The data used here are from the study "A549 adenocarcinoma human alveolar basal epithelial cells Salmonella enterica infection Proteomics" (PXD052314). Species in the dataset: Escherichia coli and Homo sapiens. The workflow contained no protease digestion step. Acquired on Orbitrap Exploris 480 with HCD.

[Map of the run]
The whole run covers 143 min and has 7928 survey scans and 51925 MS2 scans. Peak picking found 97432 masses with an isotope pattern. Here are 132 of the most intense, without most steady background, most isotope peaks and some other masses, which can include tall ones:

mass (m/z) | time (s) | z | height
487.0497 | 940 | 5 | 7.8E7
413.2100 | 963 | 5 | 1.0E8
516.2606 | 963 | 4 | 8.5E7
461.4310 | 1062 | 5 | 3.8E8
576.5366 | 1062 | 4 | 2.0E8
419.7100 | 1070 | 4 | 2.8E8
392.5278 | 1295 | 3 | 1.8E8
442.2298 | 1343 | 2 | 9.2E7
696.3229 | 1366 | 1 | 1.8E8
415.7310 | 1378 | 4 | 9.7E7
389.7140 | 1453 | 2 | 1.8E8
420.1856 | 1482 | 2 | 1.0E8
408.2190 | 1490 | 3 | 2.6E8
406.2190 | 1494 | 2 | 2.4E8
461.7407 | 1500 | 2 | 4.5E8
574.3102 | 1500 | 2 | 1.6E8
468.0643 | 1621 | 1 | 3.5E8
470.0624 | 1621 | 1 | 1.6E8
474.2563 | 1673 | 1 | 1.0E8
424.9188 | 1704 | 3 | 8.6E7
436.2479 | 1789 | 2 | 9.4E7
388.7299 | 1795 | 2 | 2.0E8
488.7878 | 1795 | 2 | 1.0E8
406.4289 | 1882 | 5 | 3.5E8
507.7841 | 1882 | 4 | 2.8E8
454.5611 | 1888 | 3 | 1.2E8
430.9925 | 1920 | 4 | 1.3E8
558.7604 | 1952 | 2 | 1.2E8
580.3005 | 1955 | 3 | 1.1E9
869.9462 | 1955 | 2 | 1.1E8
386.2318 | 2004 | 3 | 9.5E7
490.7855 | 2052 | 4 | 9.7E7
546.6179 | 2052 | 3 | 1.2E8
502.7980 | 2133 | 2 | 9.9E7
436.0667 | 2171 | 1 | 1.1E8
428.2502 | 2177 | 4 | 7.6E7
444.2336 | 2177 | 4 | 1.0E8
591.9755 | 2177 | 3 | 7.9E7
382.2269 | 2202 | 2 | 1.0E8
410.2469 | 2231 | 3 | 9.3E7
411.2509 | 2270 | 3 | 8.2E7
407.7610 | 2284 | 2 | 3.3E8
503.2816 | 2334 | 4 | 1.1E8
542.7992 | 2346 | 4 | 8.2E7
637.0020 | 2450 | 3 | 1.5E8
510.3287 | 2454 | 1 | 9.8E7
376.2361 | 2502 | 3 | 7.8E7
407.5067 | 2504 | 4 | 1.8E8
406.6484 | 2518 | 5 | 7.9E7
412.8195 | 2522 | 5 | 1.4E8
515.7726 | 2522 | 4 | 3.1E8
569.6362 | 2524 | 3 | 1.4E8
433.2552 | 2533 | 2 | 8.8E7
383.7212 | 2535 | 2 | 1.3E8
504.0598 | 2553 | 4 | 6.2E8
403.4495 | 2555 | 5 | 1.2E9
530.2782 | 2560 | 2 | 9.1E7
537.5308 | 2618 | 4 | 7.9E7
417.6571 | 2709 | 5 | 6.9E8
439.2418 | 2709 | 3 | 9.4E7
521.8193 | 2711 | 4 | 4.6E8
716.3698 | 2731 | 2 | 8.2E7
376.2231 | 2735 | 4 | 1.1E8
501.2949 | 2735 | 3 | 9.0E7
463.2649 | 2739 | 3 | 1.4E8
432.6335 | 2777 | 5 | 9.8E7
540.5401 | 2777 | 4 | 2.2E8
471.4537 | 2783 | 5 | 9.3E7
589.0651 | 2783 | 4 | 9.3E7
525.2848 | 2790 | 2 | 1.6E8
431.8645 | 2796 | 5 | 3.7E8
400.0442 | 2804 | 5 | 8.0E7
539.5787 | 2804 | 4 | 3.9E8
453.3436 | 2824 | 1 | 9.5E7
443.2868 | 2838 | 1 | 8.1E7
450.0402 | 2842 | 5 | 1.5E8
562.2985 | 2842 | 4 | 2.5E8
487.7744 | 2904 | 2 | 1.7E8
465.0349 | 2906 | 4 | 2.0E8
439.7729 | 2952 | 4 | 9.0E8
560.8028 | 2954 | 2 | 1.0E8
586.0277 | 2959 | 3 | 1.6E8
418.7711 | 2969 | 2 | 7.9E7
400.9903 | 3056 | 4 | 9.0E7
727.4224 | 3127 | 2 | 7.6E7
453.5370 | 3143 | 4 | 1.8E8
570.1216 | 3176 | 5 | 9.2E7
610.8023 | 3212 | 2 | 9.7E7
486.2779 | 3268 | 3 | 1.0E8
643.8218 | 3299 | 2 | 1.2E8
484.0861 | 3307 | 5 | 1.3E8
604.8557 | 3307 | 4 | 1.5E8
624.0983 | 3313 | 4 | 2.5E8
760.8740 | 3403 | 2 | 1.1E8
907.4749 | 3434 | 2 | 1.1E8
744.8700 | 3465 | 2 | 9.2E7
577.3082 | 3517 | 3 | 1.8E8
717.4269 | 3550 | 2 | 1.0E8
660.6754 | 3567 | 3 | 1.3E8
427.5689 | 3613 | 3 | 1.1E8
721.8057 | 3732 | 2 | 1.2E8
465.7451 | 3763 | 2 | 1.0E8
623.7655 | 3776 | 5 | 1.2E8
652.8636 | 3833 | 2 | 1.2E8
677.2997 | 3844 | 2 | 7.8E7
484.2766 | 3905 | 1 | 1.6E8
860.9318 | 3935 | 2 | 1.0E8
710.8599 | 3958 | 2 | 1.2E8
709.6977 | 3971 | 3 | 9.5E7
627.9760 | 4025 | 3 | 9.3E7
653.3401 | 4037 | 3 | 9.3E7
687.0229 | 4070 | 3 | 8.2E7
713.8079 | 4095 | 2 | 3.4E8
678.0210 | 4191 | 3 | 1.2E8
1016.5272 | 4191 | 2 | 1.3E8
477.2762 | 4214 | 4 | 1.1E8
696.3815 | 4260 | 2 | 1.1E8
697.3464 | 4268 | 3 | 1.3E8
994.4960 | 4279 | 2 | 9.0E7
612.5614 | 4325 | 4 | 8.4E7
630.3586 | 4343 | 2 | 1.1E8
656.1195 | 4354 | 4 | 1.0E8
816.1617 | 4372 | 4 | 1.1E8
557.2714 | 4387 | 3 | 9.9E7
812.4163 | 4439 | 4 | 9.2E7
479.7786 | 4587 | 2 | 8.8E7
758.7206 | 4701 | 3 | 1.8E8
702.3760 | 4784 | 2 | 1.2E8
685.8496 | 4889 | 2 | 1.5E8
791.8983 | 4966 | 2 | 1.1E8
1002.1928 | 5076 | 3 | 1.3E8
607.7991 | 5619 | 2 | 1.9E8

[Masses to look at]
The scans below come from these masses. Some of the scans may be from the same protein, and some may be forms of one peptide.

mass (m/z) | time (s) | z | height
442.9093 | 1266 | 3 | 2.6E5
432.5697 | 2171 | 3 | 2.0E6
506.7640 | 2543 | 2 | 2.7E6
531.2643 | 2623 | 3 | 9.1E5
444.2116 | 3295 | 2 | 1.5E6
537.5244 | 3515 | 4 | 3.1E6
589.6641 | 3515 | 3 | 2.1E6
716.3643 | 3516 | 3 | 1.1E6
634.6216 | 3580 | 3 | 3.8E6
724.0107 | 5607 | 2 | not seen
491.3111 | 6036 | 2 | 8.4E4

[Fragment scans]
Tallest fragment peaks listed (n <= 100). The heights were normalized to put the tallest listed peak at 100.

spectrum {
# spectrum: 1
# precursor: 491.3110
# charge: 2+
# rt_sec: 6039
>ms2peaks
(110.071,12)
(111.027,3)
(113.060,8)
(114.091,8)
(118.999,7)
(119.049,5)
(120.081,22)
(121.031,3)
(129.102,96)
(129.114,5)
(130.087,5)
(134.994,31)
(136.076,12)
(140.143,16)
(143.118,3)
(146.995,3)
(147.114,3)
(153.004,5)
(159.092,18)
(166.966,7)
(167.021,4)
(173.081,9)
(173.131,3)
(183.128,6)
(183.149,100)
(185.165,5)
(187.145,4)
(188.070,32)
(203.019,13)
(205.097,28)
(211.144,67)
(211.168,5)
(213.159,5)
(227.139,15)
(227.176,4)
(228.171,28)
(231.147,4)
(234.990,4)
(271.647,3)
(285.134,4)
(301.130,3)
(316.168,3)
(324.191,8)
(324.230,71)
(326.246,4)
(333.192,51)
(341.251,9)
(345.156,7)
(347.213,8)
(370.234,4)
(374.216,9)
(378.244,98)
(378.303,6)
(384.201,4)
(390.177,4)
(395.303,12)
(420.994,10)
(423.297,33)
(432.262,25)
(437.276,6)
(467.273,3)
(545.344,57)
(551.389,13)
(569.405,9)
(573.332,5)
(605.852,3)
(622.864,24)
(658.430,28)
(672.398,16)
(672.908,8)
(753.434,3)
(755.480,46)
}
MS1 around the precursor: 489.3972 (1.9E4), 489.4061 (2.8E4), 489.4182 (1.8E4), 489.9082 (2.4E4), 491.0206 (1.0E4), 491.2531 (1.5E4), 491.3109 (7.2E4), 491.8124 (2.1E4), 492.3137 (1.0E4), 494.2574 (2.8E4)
Assignment: (ac)-ALPIIVKW
Posterior probability: 0.99
From: Ubiquitin-like domain-containing CTD phosphatase 1 (UBLCP1, Q8WVY7)
Peak assignments: 205.097 [y1 +W], 333.192 [y2 +K], 432.262 [y3 +V], 545.344 [y4 +I], 658.430 [y5 +I], 755.480 [y6 +P], 378.244 [y6^2], 227.139 [b2 +(ac)-AL], 324.191 [b3 +P], 437.276 [b4 +I], 316.168 [y2-NH3], 324.230 [internal-LPI], 326.246 [internal-IIV], 423.297 [internal-PIIV], 551.389 [internal-PIIVK], 159.092 [W immonium]

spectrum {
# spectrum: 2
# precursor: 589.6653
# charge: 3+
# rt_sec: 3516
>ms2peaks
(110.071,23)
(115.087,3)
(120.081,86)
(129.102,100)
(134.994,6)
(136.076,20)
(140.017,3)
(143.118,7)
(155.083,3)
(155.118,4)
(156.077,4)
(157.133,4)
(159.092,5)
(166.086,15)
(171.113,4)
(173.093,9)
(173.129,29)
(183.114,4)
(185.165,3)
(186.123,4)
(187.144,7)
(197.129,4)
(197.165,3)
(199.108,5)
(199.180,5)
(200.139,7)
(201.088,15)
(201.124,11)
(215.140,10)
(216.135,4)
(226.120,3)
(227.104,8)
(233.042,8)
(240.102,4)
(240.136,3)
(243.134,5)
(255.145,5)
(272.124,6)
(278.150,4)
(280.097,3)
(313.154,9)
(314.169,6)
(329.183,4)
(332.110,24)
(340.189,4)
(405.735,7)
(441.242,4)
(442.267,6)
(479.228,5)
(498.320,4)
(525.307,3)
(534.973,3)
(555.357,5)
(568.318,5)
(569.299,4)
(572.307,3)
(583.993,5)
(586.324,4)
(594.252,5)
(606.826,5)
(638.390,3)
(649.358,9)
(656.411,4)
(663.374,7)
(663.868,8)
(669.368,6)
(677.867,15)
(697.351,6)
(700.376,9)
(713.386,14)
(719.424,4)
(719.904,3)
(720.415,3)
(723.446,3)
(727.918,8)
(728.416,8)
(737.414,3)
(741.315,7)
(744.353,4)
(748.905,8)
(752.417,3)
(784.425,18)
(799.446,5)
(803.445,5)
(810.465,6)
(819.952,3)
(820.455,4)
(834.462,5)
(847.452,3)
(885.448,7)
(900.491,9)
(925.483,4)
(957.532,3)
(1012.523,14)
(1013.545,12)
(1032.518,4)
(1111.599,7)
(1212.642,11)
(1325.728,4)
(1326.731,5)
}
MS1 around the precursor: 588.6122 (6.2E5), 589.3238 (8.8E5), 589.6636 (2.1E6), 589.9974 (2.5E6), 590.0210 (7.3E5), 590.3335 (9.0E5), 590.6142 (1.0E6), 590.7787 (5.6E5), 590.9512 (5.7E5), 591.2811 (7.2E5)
Assignment: KAEIITVSDGRGVKFF
Posterior probability: 0.99
From: Vacuolar protein-sorting-associated protein 25 (VPS25, Q9BRG1)
Peak assignments: 166.086 [y1 +F], 313.154 [y2 +F], 441.242 [y3 +K], 810.465 [y7], 405.735 [y7^2], 925.483 [y8 +D], 1012.523 [y9 +S], 1111.599 [y10 +V], 1212.642 [y11 +T], 606.826 [y11^2], 1325.728 [y12 +I], 663.374 [y12^2], 719.904 [y13^2 +I], 784.425 [y14^2 +E], 819.952 [y15^2 +A], 200.139 [b2 +KA], 329.183 [b3 +E], 442.267 [b4 +I], 555.357 [b5 +I], 656.411 [b6 +T], 957.532 [b9 +VSD], 1326.731 [b13], 663.868 [b13^2], 727.918 [b14^2 +K], 183.114 [b2-NH3], 638.390 [b6-H2O], 583.993 [parent-NH3^3], 314.169 [internal-AEI], 120.081 [F immonium], 728.416 [b14^2 iso1], 820.455 [y15^2 iso1]

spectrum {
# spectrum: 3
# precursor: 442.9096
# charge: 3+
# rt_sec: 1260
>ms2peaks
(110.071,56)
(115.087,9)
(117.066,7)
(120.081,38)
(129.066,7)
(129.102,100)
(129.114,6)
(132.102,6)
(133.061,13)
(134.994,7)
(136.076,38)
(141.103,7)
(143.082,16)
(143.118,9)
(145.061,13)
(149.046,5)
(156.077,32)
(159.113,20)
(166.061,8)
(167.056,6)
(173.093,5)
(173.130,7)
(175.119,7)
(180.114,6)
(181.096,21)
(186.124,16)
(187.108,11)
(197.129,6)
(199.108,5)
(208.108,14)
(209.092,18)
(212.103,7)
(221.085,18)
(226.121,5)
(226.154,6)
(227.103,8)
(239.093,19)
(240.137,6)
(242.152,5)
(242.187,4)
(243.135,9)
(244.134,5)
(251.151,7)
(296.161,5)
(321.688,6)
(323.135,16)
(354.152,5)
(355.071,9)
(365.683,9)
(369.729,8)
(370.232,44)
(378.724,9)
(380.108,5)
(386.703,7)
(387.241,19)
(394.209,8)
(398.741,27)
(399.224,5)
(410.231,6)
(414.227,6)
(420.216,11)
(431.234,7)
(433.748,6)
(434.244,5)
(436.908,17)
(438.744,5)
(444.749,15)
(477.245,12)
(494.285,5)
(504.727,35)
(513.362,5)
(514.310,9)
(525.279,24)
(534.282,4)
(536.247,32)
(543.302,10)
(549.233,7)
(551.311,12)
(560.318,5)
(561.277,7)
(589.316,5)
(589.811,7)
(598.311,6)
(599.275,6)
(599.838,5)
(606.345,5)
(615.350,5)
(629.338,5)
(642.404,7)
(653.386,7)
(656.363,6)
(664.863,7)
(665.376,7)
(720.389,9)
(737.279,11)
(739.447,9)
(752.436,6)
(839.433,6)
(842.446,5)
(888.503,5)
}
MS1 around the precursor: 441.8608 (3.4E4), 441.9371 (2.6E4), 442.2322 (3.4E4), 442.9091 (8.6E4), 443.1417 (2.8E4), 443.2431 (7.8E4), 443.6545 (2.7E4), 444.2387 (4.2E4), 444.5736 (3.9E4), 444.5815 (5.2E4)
Assignment: QPNVDTRQKQL
Posterior probability: 0.99
From: Vacuolar protein-sorting-associated protein 25 (VPS25, Q9BRG1)
Peak assignments: 132.102 [y1 +L], 387.241 [y6^2], 888.503 [y7 +D], 444.749 [y7^2], 494.285 [y8^2 +V], 551.311 [y9^2 +N], 599.838 [y10^2 +P], 226.121 [b2 +QP], 534.282 [b9^2], 598.311 [b10^2 +Q], 242.152 [y2-H2O], 243.135 [y2-NH3], 378.724 [y6-NH3^2], 208.108 [b2-H2O], 209.092 [b2-NH3], 323.135 [b3-NH3], 536.247 [b5-H2O], 525.279 [b9-H2O^2], 589.316 [b10-H2O^2], 589.811 [b10-NH3^2], 436.908 [parent-H2O^3], 129.114 [R immonium]

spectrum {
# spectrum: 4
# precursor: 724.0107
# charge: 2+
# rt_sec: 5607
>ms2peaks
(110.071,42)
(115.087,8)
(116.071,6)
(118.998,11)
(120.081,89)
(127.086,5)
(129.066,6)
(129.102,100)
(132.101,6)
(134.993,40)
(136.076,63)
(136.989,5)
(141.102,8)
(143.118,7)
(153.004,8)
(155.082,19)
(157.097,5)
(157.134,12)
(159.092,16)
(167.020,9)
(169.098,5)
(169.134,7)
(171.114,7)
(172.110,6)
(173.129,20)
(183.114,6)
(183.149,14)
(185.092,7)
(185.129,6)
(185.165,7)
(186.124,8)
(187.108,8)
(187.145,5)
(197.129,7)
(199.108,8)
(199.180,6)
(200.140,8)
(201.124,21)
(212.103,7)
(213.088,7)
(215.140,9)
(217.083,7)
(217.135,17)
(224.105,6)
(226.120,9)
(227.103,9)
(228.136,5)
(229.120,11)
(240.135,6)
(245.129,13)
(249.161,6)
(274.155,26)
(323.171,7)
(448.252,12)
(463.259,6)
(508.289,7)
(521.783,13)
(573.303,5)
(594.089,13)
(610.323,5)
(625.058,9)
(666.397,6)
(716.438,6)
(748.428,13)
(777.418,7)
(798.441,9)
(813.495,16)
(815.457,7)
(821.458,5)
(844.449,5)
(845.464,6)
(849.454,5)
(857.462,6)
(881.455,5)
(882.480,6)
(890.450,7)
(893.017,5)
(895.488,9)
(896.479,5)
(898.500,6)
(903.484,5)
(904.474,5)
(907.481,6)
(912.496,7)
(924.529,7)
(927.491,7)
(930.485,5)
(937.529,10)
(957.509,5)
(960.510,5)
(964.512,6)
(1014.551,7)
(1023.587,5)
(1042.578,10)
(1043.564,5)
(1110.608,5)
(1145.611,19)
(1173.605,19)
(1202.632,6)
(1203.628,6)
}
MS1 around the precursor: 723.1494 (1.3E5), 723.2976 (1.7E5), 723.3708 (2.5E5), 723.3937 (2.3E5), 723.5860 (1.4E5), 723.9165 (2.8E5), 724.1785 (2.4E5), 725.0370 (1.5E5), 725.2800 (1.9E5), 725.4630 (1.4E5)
Assignment: not identified

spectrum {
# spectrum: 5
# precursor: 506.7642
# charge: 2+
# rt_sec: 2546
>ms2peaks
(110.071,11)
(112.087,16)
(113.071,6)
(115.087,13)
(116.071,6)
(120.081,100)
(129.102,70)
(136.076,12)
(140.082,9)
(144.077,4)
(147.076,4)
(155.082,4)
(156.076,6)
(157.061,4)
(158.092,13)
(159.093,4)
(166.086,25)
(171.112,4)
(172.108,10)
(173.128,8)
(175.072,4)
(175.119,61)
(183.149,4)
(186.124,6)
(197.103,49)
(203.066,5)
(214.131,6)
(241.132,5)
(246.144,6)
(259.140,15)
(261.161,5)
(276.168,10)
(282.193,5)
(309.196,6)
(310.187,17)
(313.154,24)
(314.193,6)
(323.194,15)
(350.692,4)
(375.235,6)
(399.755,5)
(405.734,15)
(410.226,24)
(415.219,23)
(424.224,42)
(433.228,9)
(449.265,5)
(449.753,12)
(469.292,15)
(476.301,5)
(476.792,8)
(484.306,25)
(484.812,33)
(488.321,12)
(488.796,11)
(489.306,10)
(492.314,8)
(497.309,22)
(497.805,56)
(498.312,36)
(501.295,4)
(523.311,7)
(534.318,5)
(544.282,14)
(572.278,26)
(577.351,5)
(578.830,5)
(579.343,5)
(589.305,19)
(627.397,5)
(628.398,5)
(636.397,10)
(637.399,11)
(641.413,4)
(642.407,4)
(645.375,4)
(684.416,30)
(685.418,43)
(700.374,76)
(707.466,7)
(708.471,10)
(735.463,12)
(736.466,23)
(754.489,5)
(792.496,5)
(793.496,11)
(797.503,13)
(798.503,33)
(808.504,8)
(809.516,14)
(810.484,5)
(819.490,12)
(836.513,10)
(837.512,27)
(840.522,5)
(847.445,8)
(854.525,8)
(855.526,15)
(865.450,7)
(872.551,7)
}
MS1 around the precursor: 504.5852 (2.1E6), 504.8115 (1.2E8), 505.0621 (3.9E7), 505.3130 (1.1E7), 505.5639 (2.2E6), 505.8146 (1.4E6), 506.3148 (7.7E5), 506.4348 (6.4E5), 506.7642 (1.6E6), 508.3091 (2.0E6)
Relative to scan 2, this peptide measures about 754.46 Da lighter. The peaks in common include scan 2's y1, y2 and y7^2. Shifted by that mass, divided by the ion's charge: scan 2's b9 to 203.066 (b2 here), b13 to 572.278 (b6 here), b14^2 to 350.692 (b7^2 here).
Assignment: SDGRGVKFF
Posterior probability: 0.90
From: Vacuolar protein-sorting-associated protein 25 (VPS25, Q9BRG1)
Peak assignments: 166.086 [y1 +F], 313.154 [y2 +F], 405.734 [y7^2], 203.066 [b2 +SD], 572.278 [b6], 700.374 [b7 +K], 350.692 [b7^2], 847.445 [b8 +F], 424.224 [b8^2], 415.219 [b8-H2O^2], 175.072 [a2], 544.282 [a6], 375.235 [internal-VKF], 112.087 [R-NH3 immonium], 120.081 [F immonium]

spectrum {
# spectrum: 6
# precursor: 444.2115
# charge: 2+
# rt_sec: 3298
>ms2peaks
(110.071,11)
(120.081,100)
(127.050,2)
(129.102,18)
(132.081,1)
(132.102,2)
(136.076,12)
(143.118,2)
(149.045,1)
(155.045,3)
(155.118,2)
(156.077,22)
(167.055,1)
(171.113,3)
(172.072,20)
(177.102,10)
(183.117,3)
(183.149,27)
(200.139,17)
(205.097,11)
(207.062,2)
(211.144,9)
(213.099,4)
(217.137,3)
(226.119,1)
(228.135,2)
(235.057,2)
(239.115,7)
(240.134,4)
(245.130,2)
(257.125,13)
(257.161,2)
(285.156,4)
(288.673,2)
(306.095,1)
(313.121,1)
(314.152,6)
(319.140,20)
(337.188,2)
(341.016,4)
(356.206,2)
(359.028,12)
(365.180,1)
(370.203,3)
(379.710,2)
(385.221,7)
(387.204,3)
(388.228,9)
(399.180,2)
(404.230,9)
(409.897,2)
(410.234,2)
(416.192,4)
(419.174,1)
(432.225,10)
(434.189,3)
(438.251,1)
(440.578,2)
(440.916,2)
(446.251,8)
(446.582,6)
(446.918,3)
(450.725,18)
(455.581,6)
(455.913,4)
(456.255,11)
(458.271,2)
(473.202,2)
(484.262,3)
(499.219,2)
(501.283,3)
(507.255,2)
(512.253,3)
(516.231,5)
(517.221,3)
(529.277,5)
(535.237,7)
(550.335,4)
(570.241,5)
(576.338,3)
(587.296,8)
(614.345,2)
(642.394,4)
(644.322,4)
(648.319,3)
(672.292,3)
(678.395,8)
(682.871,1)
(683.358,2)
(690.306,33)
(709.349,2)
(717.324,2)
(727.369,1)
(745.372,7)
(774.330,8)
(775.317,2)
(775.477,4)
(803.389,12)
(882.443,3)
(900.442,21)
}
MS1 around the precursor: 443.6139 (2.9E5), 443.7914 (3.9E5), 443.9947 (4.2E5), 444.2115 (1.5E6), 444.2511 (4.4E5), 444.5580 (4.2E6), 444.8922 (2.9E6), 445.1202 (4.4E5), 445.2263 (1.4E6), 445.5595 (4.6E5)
Assignment: IGFGNWGH
Posterior probability: 0.99
From: Mid1-interacting protein 1 (MID1IP1, Q9NPA3)
Peak assignments: 156.077 [y1 +H], 213.099 [y2 +G], 399.180 [y3 +W], 570.241 [y5 +GN], 774.330 [y7 +GF], 171.113 [b2 +IG], 143.118 [a2], 110.071 [H immonium], 120.081 [F immonium]
Likely co-fragmented peptide: FGNLPICMAKTH (3+, m/z 444.56): 205.097 [b2], 257.125 [y2], 319.140 [b3], 385.221 [y3], 432.225 [b4], 456.255 [y4], 529.277 [b5], 587.296 [y5], 690.306 [y6], 745.372 [b7], 803.389 [y7], 900.442 [y8]

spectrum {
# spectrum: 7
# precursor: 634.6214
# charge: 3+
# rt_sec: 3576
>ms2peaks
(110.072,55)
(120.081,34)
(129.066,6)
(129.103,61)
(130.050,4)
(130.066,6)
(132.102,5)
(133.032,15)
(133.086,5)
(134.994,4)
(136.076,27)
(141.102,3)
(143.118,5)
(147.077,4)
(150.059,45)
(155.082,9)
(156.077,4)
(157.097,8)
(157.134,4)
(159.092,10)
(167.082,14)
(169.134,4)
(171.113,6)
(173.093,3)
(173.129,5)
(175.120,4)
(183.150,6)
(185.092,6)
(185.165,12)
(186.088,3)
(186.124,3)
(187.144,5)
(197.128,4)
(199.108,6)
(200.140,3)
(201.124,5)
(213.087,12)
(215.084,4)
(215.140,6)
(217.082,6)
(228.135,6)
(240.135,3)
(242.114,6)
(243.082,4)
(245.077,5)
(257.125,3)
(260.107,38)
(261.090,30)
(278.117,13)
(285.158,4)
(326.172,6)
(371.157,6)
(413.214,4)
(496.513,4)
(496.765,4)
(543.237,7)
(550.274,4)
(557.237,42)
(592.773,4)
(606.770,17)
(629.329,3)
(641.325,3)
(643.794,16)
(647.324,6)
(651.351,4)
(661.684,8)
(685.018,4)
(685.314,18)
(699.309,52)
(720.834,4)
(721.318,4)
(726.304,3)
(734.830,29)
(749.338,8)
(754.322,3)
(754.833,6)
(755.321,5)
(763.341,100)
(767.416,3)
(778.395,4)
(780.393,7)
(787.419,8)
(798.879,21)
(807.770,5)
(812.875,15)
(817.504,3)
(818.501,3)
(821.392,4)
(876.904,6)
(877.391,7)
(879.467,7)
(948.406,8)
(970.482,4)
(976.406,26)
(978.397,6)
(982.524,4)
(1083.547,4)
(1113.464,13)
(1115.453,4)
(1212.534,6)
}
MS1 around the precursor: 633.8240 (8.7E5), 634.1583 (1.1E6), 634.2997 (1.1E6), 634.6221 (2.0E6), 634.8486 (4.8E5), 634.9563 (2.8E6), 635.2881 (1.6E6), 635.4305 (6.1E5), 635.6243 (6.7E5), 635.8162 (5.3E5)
Assignment: unassigned

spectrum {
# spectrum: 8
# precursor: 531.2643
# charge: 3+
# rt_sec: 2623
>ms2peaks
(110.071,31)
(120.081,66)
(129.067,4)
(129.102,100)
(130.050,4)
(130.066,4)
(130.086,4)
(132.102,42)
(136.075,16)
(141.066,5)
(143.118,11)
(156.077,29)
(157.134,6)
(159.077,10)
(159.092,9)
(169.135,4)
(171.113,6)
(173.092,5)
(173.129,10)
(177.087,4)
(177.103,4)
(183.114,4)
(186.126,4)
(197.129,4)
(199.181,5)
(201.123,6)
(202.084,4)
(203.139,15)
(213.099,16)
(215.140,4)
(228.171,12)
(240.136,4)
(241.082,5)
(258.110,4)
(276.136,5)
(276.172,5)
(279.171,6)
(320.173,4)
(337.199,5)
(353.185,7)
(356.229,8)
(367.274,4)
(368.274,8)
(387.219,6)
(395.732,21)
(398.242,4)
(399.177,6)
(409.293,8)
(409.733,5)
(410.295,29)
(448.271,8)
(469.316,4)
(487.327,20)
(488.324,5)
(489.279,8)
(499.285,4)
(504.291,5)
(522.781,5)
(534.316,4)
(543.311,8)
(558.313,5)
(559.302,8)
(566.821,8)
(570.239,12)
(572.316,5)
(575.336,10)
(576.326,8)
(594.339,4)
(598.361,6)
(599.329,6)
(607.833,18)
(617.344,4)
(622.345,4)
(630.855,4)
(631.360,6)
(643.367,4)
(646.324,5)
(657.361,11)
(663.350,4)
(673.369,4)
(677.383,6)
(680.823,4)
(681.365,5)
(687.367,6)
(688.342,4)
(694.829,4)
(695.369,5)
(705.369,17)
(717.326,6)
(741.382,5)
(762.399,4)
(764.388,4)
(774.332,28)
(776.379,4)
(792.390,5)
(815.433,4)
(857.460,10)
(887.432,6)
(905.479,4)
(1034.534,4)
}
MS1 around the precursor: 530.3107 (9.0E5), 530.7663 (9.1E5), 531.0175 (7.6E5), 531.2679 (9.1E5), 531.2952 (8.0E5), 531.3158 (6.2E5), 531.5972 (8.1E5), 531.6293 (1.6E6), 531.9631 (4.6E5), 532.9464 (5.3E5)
Relative to scan 6, this peptide measures about 704.36 Da heavier. The peaks in common include scan 6's y1, y2, y3, y5 and y7.
Assignment: RYKQEIGFGNWGH
Posterior probability: 0.99
From: Mid1-interacting protein 1 (MID1IP1, Q9NPA3)
Peak assignments: 156.077 [y1 +H], 213.099 [y2 +G], 399.177 [y3 +W], 570.239 [y5 +GN], 774.332 [y7 +GF], 887.432 [y8 +I], 320.173 [b2 +RY], 448.271 [b3 +K], 576.326 [b4 +Q], 705.369 [b5 +E], 353.185 [b5^2], 409.733 [b6^2 +I], 558.313 [b4-H2O], 559.302 [b4-NH3], 687.367 [b5-H2O], 688.342 [b5-NH3], 857.460 [b7-H2O], 499.285 [internal-KQEI], 110.071 [H immonium], 120.081 [F immonium], 136.075 [Y immonium], 159.092 [W immonium]

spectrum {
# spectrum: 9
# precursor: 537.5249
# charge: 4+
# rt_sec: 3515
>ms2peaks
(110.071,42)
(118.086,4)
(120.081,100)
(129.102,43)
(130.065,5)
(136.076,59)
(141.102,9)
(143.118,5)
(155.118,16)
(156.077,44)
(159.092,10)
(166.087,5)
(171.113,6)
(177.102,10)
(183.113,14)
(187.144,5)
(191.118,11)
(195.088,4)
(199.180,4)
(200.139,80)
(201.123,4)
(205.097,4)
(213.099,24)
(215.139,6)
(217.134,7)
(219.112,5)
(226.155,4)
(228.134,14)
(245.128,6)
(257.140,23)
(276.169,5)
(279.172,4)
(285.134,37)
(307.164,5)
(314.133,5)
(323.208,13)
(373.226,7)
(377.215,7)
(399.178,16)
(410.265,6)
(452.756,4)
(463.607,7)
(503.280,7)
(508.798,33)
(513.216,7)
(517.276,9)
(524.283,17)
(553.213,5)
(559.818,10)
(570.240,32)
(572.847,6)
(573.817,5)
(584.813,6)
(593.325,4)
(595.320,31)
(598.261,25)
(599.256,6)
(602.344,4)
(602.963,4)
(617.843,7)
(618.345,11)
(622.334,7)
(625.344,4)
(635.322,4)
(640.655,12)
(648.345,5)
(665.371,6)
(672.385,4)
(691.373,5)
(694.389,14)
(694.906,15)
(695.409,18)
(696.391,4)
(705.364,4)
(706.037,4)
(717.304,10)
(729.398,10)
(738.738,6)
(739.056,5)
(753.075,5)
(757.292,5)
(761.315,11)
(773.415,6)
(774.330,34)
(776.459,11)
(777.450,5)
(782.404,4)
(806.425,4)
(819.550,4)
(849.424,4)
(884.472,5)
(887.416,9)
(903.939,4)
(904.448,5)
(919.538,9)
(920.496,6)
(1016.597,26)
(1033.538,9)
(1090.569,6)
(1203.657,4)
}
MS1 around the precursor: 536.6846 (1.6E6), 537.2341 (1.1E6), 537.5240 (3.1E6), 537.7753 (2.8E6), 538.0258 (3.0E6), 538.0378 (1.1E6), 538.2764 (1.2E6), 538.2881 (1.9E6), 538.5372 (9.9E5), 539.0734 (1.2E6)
Against scan 8, the neutral mass is about 555.30 Da heavier. Recurring here: scan 8's y1, y2, y3, y5, y7 and y8.
Assignment: NILTNRYKQEIGFGNWGH
Posterior probability: 0.99
From: Mid1-interacting protein 1 (MID1IP1, Q9NPA3)
Peak assignments: 156.077 [y1 +H], 213.099 [y2 +G], 399.178 [y3 +W], 513.216 [y4 +N], 570.240 [y5 +G], 717.304 [y6 +F], 774.330 [y7 +G], 887.416 [y8 +I], 903.939 [y15^2], 602.963 [y15^3], 640.655 [y16^3 +L], 228.134 [b2 +NI], 195.088 [y2-H2O], 553.213 [y5-NH3], 323.208 [b3-H2O], 622.334 [b10-NH3^2], 200.139 [a2], 143.118 [internal-IG-CO], 171.113 [internal-IG], 177.102 [internal-GF-CO], 187.144 [internal-LT-CO], 205.097 [internal-GF], 215.139 [internal-LT], 110.071 [H immonium], 120.081 [F immonium], 136.076 [Y immonium], 159.092 [W immonium], 904.448 [y15^2 iso1]
Likely co-fragmented peptide: HFPTDYPFKPPKVAFTTR (4+, m/z 538.04): 276.169 [y2], 285.134 [b2], 377.215 [y3], 524.283 [y4], 595.320 [y5], 598.261 [b5], 694.389 [y6], 919.538 [y8]

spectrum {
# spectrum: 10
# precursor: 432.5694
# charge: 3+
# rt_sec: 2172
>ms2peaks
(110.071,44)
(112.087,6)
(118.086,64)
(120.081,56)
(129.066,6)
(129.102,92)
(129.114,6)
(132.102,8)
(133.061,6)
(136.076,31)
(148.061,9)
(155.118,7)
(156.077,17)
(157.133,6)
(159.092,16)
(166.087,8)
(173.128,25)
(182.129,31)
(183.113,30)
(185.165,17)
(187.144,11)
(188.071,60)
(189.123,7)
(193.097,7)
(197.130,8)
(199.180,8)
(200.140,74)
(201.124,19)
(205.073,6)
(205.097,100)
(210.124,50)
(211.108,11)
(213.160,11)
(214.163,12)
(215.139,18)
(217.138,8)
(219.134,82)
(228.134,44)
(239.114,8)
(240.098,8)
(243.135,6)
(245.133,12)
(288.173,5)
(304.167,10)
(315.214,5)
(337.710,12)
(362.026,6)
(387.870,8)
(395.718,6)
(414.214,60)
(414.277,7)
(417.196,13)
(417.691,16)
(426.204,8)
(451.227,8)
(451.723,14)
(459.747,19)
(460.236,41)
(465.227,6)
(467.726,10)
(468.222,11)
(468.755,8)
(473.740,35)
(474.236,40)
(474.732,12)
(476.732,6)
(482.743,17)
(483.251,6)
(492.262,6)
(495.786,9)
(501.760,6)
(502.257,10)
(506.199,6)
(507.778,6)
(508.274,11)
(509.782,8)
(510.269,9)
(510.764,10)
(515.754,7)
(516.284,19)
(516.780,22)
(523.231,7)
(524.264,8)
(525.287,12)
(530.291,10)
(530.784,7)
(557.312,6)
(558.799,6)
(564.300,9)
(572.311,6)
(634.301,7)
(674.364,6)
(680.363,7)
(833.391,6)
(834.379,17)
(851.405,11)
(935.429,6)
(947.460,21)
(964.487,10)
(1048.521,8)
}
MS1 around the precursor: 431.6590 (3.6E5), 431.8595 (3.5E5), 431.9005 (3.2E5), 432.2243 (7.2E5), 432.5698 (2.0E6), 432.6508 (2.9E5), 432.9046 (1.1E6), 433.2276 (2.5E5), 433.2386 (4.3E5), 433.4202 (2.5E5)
Assignment: QQEHKAEIITV
Posterior probability: 0.99
From: Vacuolar protein-sorting-associated protein 25 (VPS25, Q9BRG1)
Peak assignments: 118.086 [y1 +V], 219.134 [y2 +T], 523.231 [b4], 851.405 [b7 +KAE], 426.204 [b7^2], 964.487 [b8 +I], 482.743 [b8^2], 201.124 [y2-H2O], 239.114 [b2-H2O], 240.098 [b2-NH3], 506.199 [b4-NH3], 634.301 [b5-NH3], 833.391 [b7-H2O], 834.379 [b7-NH3], 417.196 [b7-H2O^2], 417.691 [b7-NH3^2], 947.460 [b8-NH3], 473.740 [b8-H2O^2], 474.236 [b8-NH3^2], 110.071 [H immonium]

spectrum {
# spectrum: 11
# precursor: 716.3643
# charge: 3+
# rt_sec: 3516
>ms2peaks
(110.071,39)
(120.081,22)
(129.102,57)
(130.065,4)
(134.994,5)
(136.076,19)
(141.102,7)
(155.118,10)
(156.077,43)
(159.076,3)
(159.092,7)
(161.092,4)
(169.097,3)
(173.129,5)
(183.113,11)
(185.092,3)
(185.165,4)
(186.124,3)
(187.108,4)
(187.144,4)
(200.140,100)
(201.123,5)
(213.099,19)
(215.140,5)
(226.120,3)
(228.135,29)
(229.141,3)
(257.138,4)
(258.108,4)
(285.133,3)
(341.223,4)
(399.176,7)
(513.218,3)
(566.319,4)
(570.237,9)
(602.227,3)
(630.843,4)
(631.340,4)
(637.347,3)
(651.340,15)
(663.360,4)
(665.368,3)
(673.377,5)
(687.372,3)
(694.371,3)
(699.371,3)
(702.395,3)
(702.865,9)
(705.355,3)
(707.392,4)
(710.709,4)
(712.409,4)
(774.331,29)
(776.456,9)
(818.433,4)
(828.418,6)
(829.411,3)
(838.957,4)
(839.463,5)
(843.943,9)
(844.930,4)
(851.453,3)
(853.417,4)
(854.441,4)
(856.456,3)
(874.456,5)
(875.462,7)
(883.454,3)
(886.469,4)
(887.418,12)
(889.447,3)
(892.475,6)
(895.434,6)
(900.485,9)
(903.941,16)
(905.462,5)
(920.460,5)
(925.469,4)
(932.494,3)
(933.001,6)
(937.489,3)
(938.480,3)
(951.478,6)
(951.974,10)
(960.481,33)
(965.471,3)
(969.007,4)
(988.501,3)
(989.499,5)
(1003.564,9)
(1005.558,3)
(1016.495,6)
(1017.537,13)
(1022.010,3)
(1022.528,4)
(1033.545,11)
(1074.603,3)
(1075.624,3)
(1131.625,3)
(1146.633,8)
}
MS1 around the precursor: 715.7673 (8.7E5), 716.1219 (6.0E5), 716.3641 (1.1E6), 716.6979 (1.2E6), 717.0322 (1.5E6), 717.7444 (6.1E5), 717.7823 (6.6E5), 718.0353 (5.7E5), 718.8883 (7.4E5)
The same neutral mass as scan 9, at another charge and at about the same time. The peaks in common include that scan's y1, y2, y3, y4, y5, y7, y8 and y15^2.
Assignment: NILTNRYKQEIGFGNWGH
Posterior probability: 0.99
From: Mid1-interacting protein 1 (MID1IP1, Q9NPA3)
Peak assignments: 156.077 [y1 +H], 213.099 [y2 +G], 399.176 [y3 +W], 513.218 [y4 +N], 570.237 [y5 +G], 774.331 [y7 +GF], 887.418 [y8 +I], 853.417 [y14^2], 903.941 [y15^2 +T], 960.481 [y16^2 +L], 228.135 [b2 +NI], 341.223 [b3 +L], 712.409 [b6 +TNR], 875.462 [b7 +Y], 1003.564 [b8 +K], 1131.625 [b9 +Q], 566.319 [b9^2], 630.843 [b10^2 +E], 687.372 [b11^2 +I], 895.434 [y15-NH3^2], 951.478 [y16-H2O^2], 951.974 [y16-NH3^2], 200.140 [a2], 187.144 [internal-LT-CO], 215.140 [internal-LT], 258.108 [internal-QE], 110.071 [H immonium], 120.081 [F immonium], 136.076 [Y immonium], 159.092 [W immonium], 631.340 [b10^2 iso1]

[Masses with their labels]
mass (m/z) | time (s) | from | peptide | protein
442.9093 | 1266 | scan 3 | QPNVDTRQKQL | VPS25
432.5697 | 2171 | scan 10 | QQEHKAEIITV | VPS25
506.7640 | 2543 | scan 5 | SDGRGVKFF | VPS25
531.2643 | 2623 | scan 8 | RYKQEIGFGNWGH | MID1IP1
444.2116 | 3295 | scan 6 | IGFGNWGH | MID1IP1
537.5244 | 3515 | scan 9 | NILTNRYKQEIGFGNWGH | MID1IP1
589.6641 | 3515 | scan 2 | KAEIITVSDGRGVKFF | VPS25
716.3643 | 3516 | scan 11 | NILTNRYKQEIGFGNWGH | MID1IP1
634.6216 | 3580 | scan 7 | no label | -
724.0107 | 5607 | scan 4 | no label | -
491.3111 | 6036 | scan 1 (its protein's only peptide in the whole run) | (ac)-ALPIIVKW | UBLCP1 (rests on one peptide)

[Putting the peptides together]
- Scans 2, 3, 5 and 10: 4 peptides of Vacuolar protein-sorting-associated protein 25 (VPS25, Q9BRG1). These scans cover residues 20-30 and 157-176 of its 176 residues.
- Scans 6, 8, 9 and 11: 3 peptides of Mid1-interacting protein 1 (MID1IP1, Q9NPA3). These scans cover residues 166-183 of its 183 residues.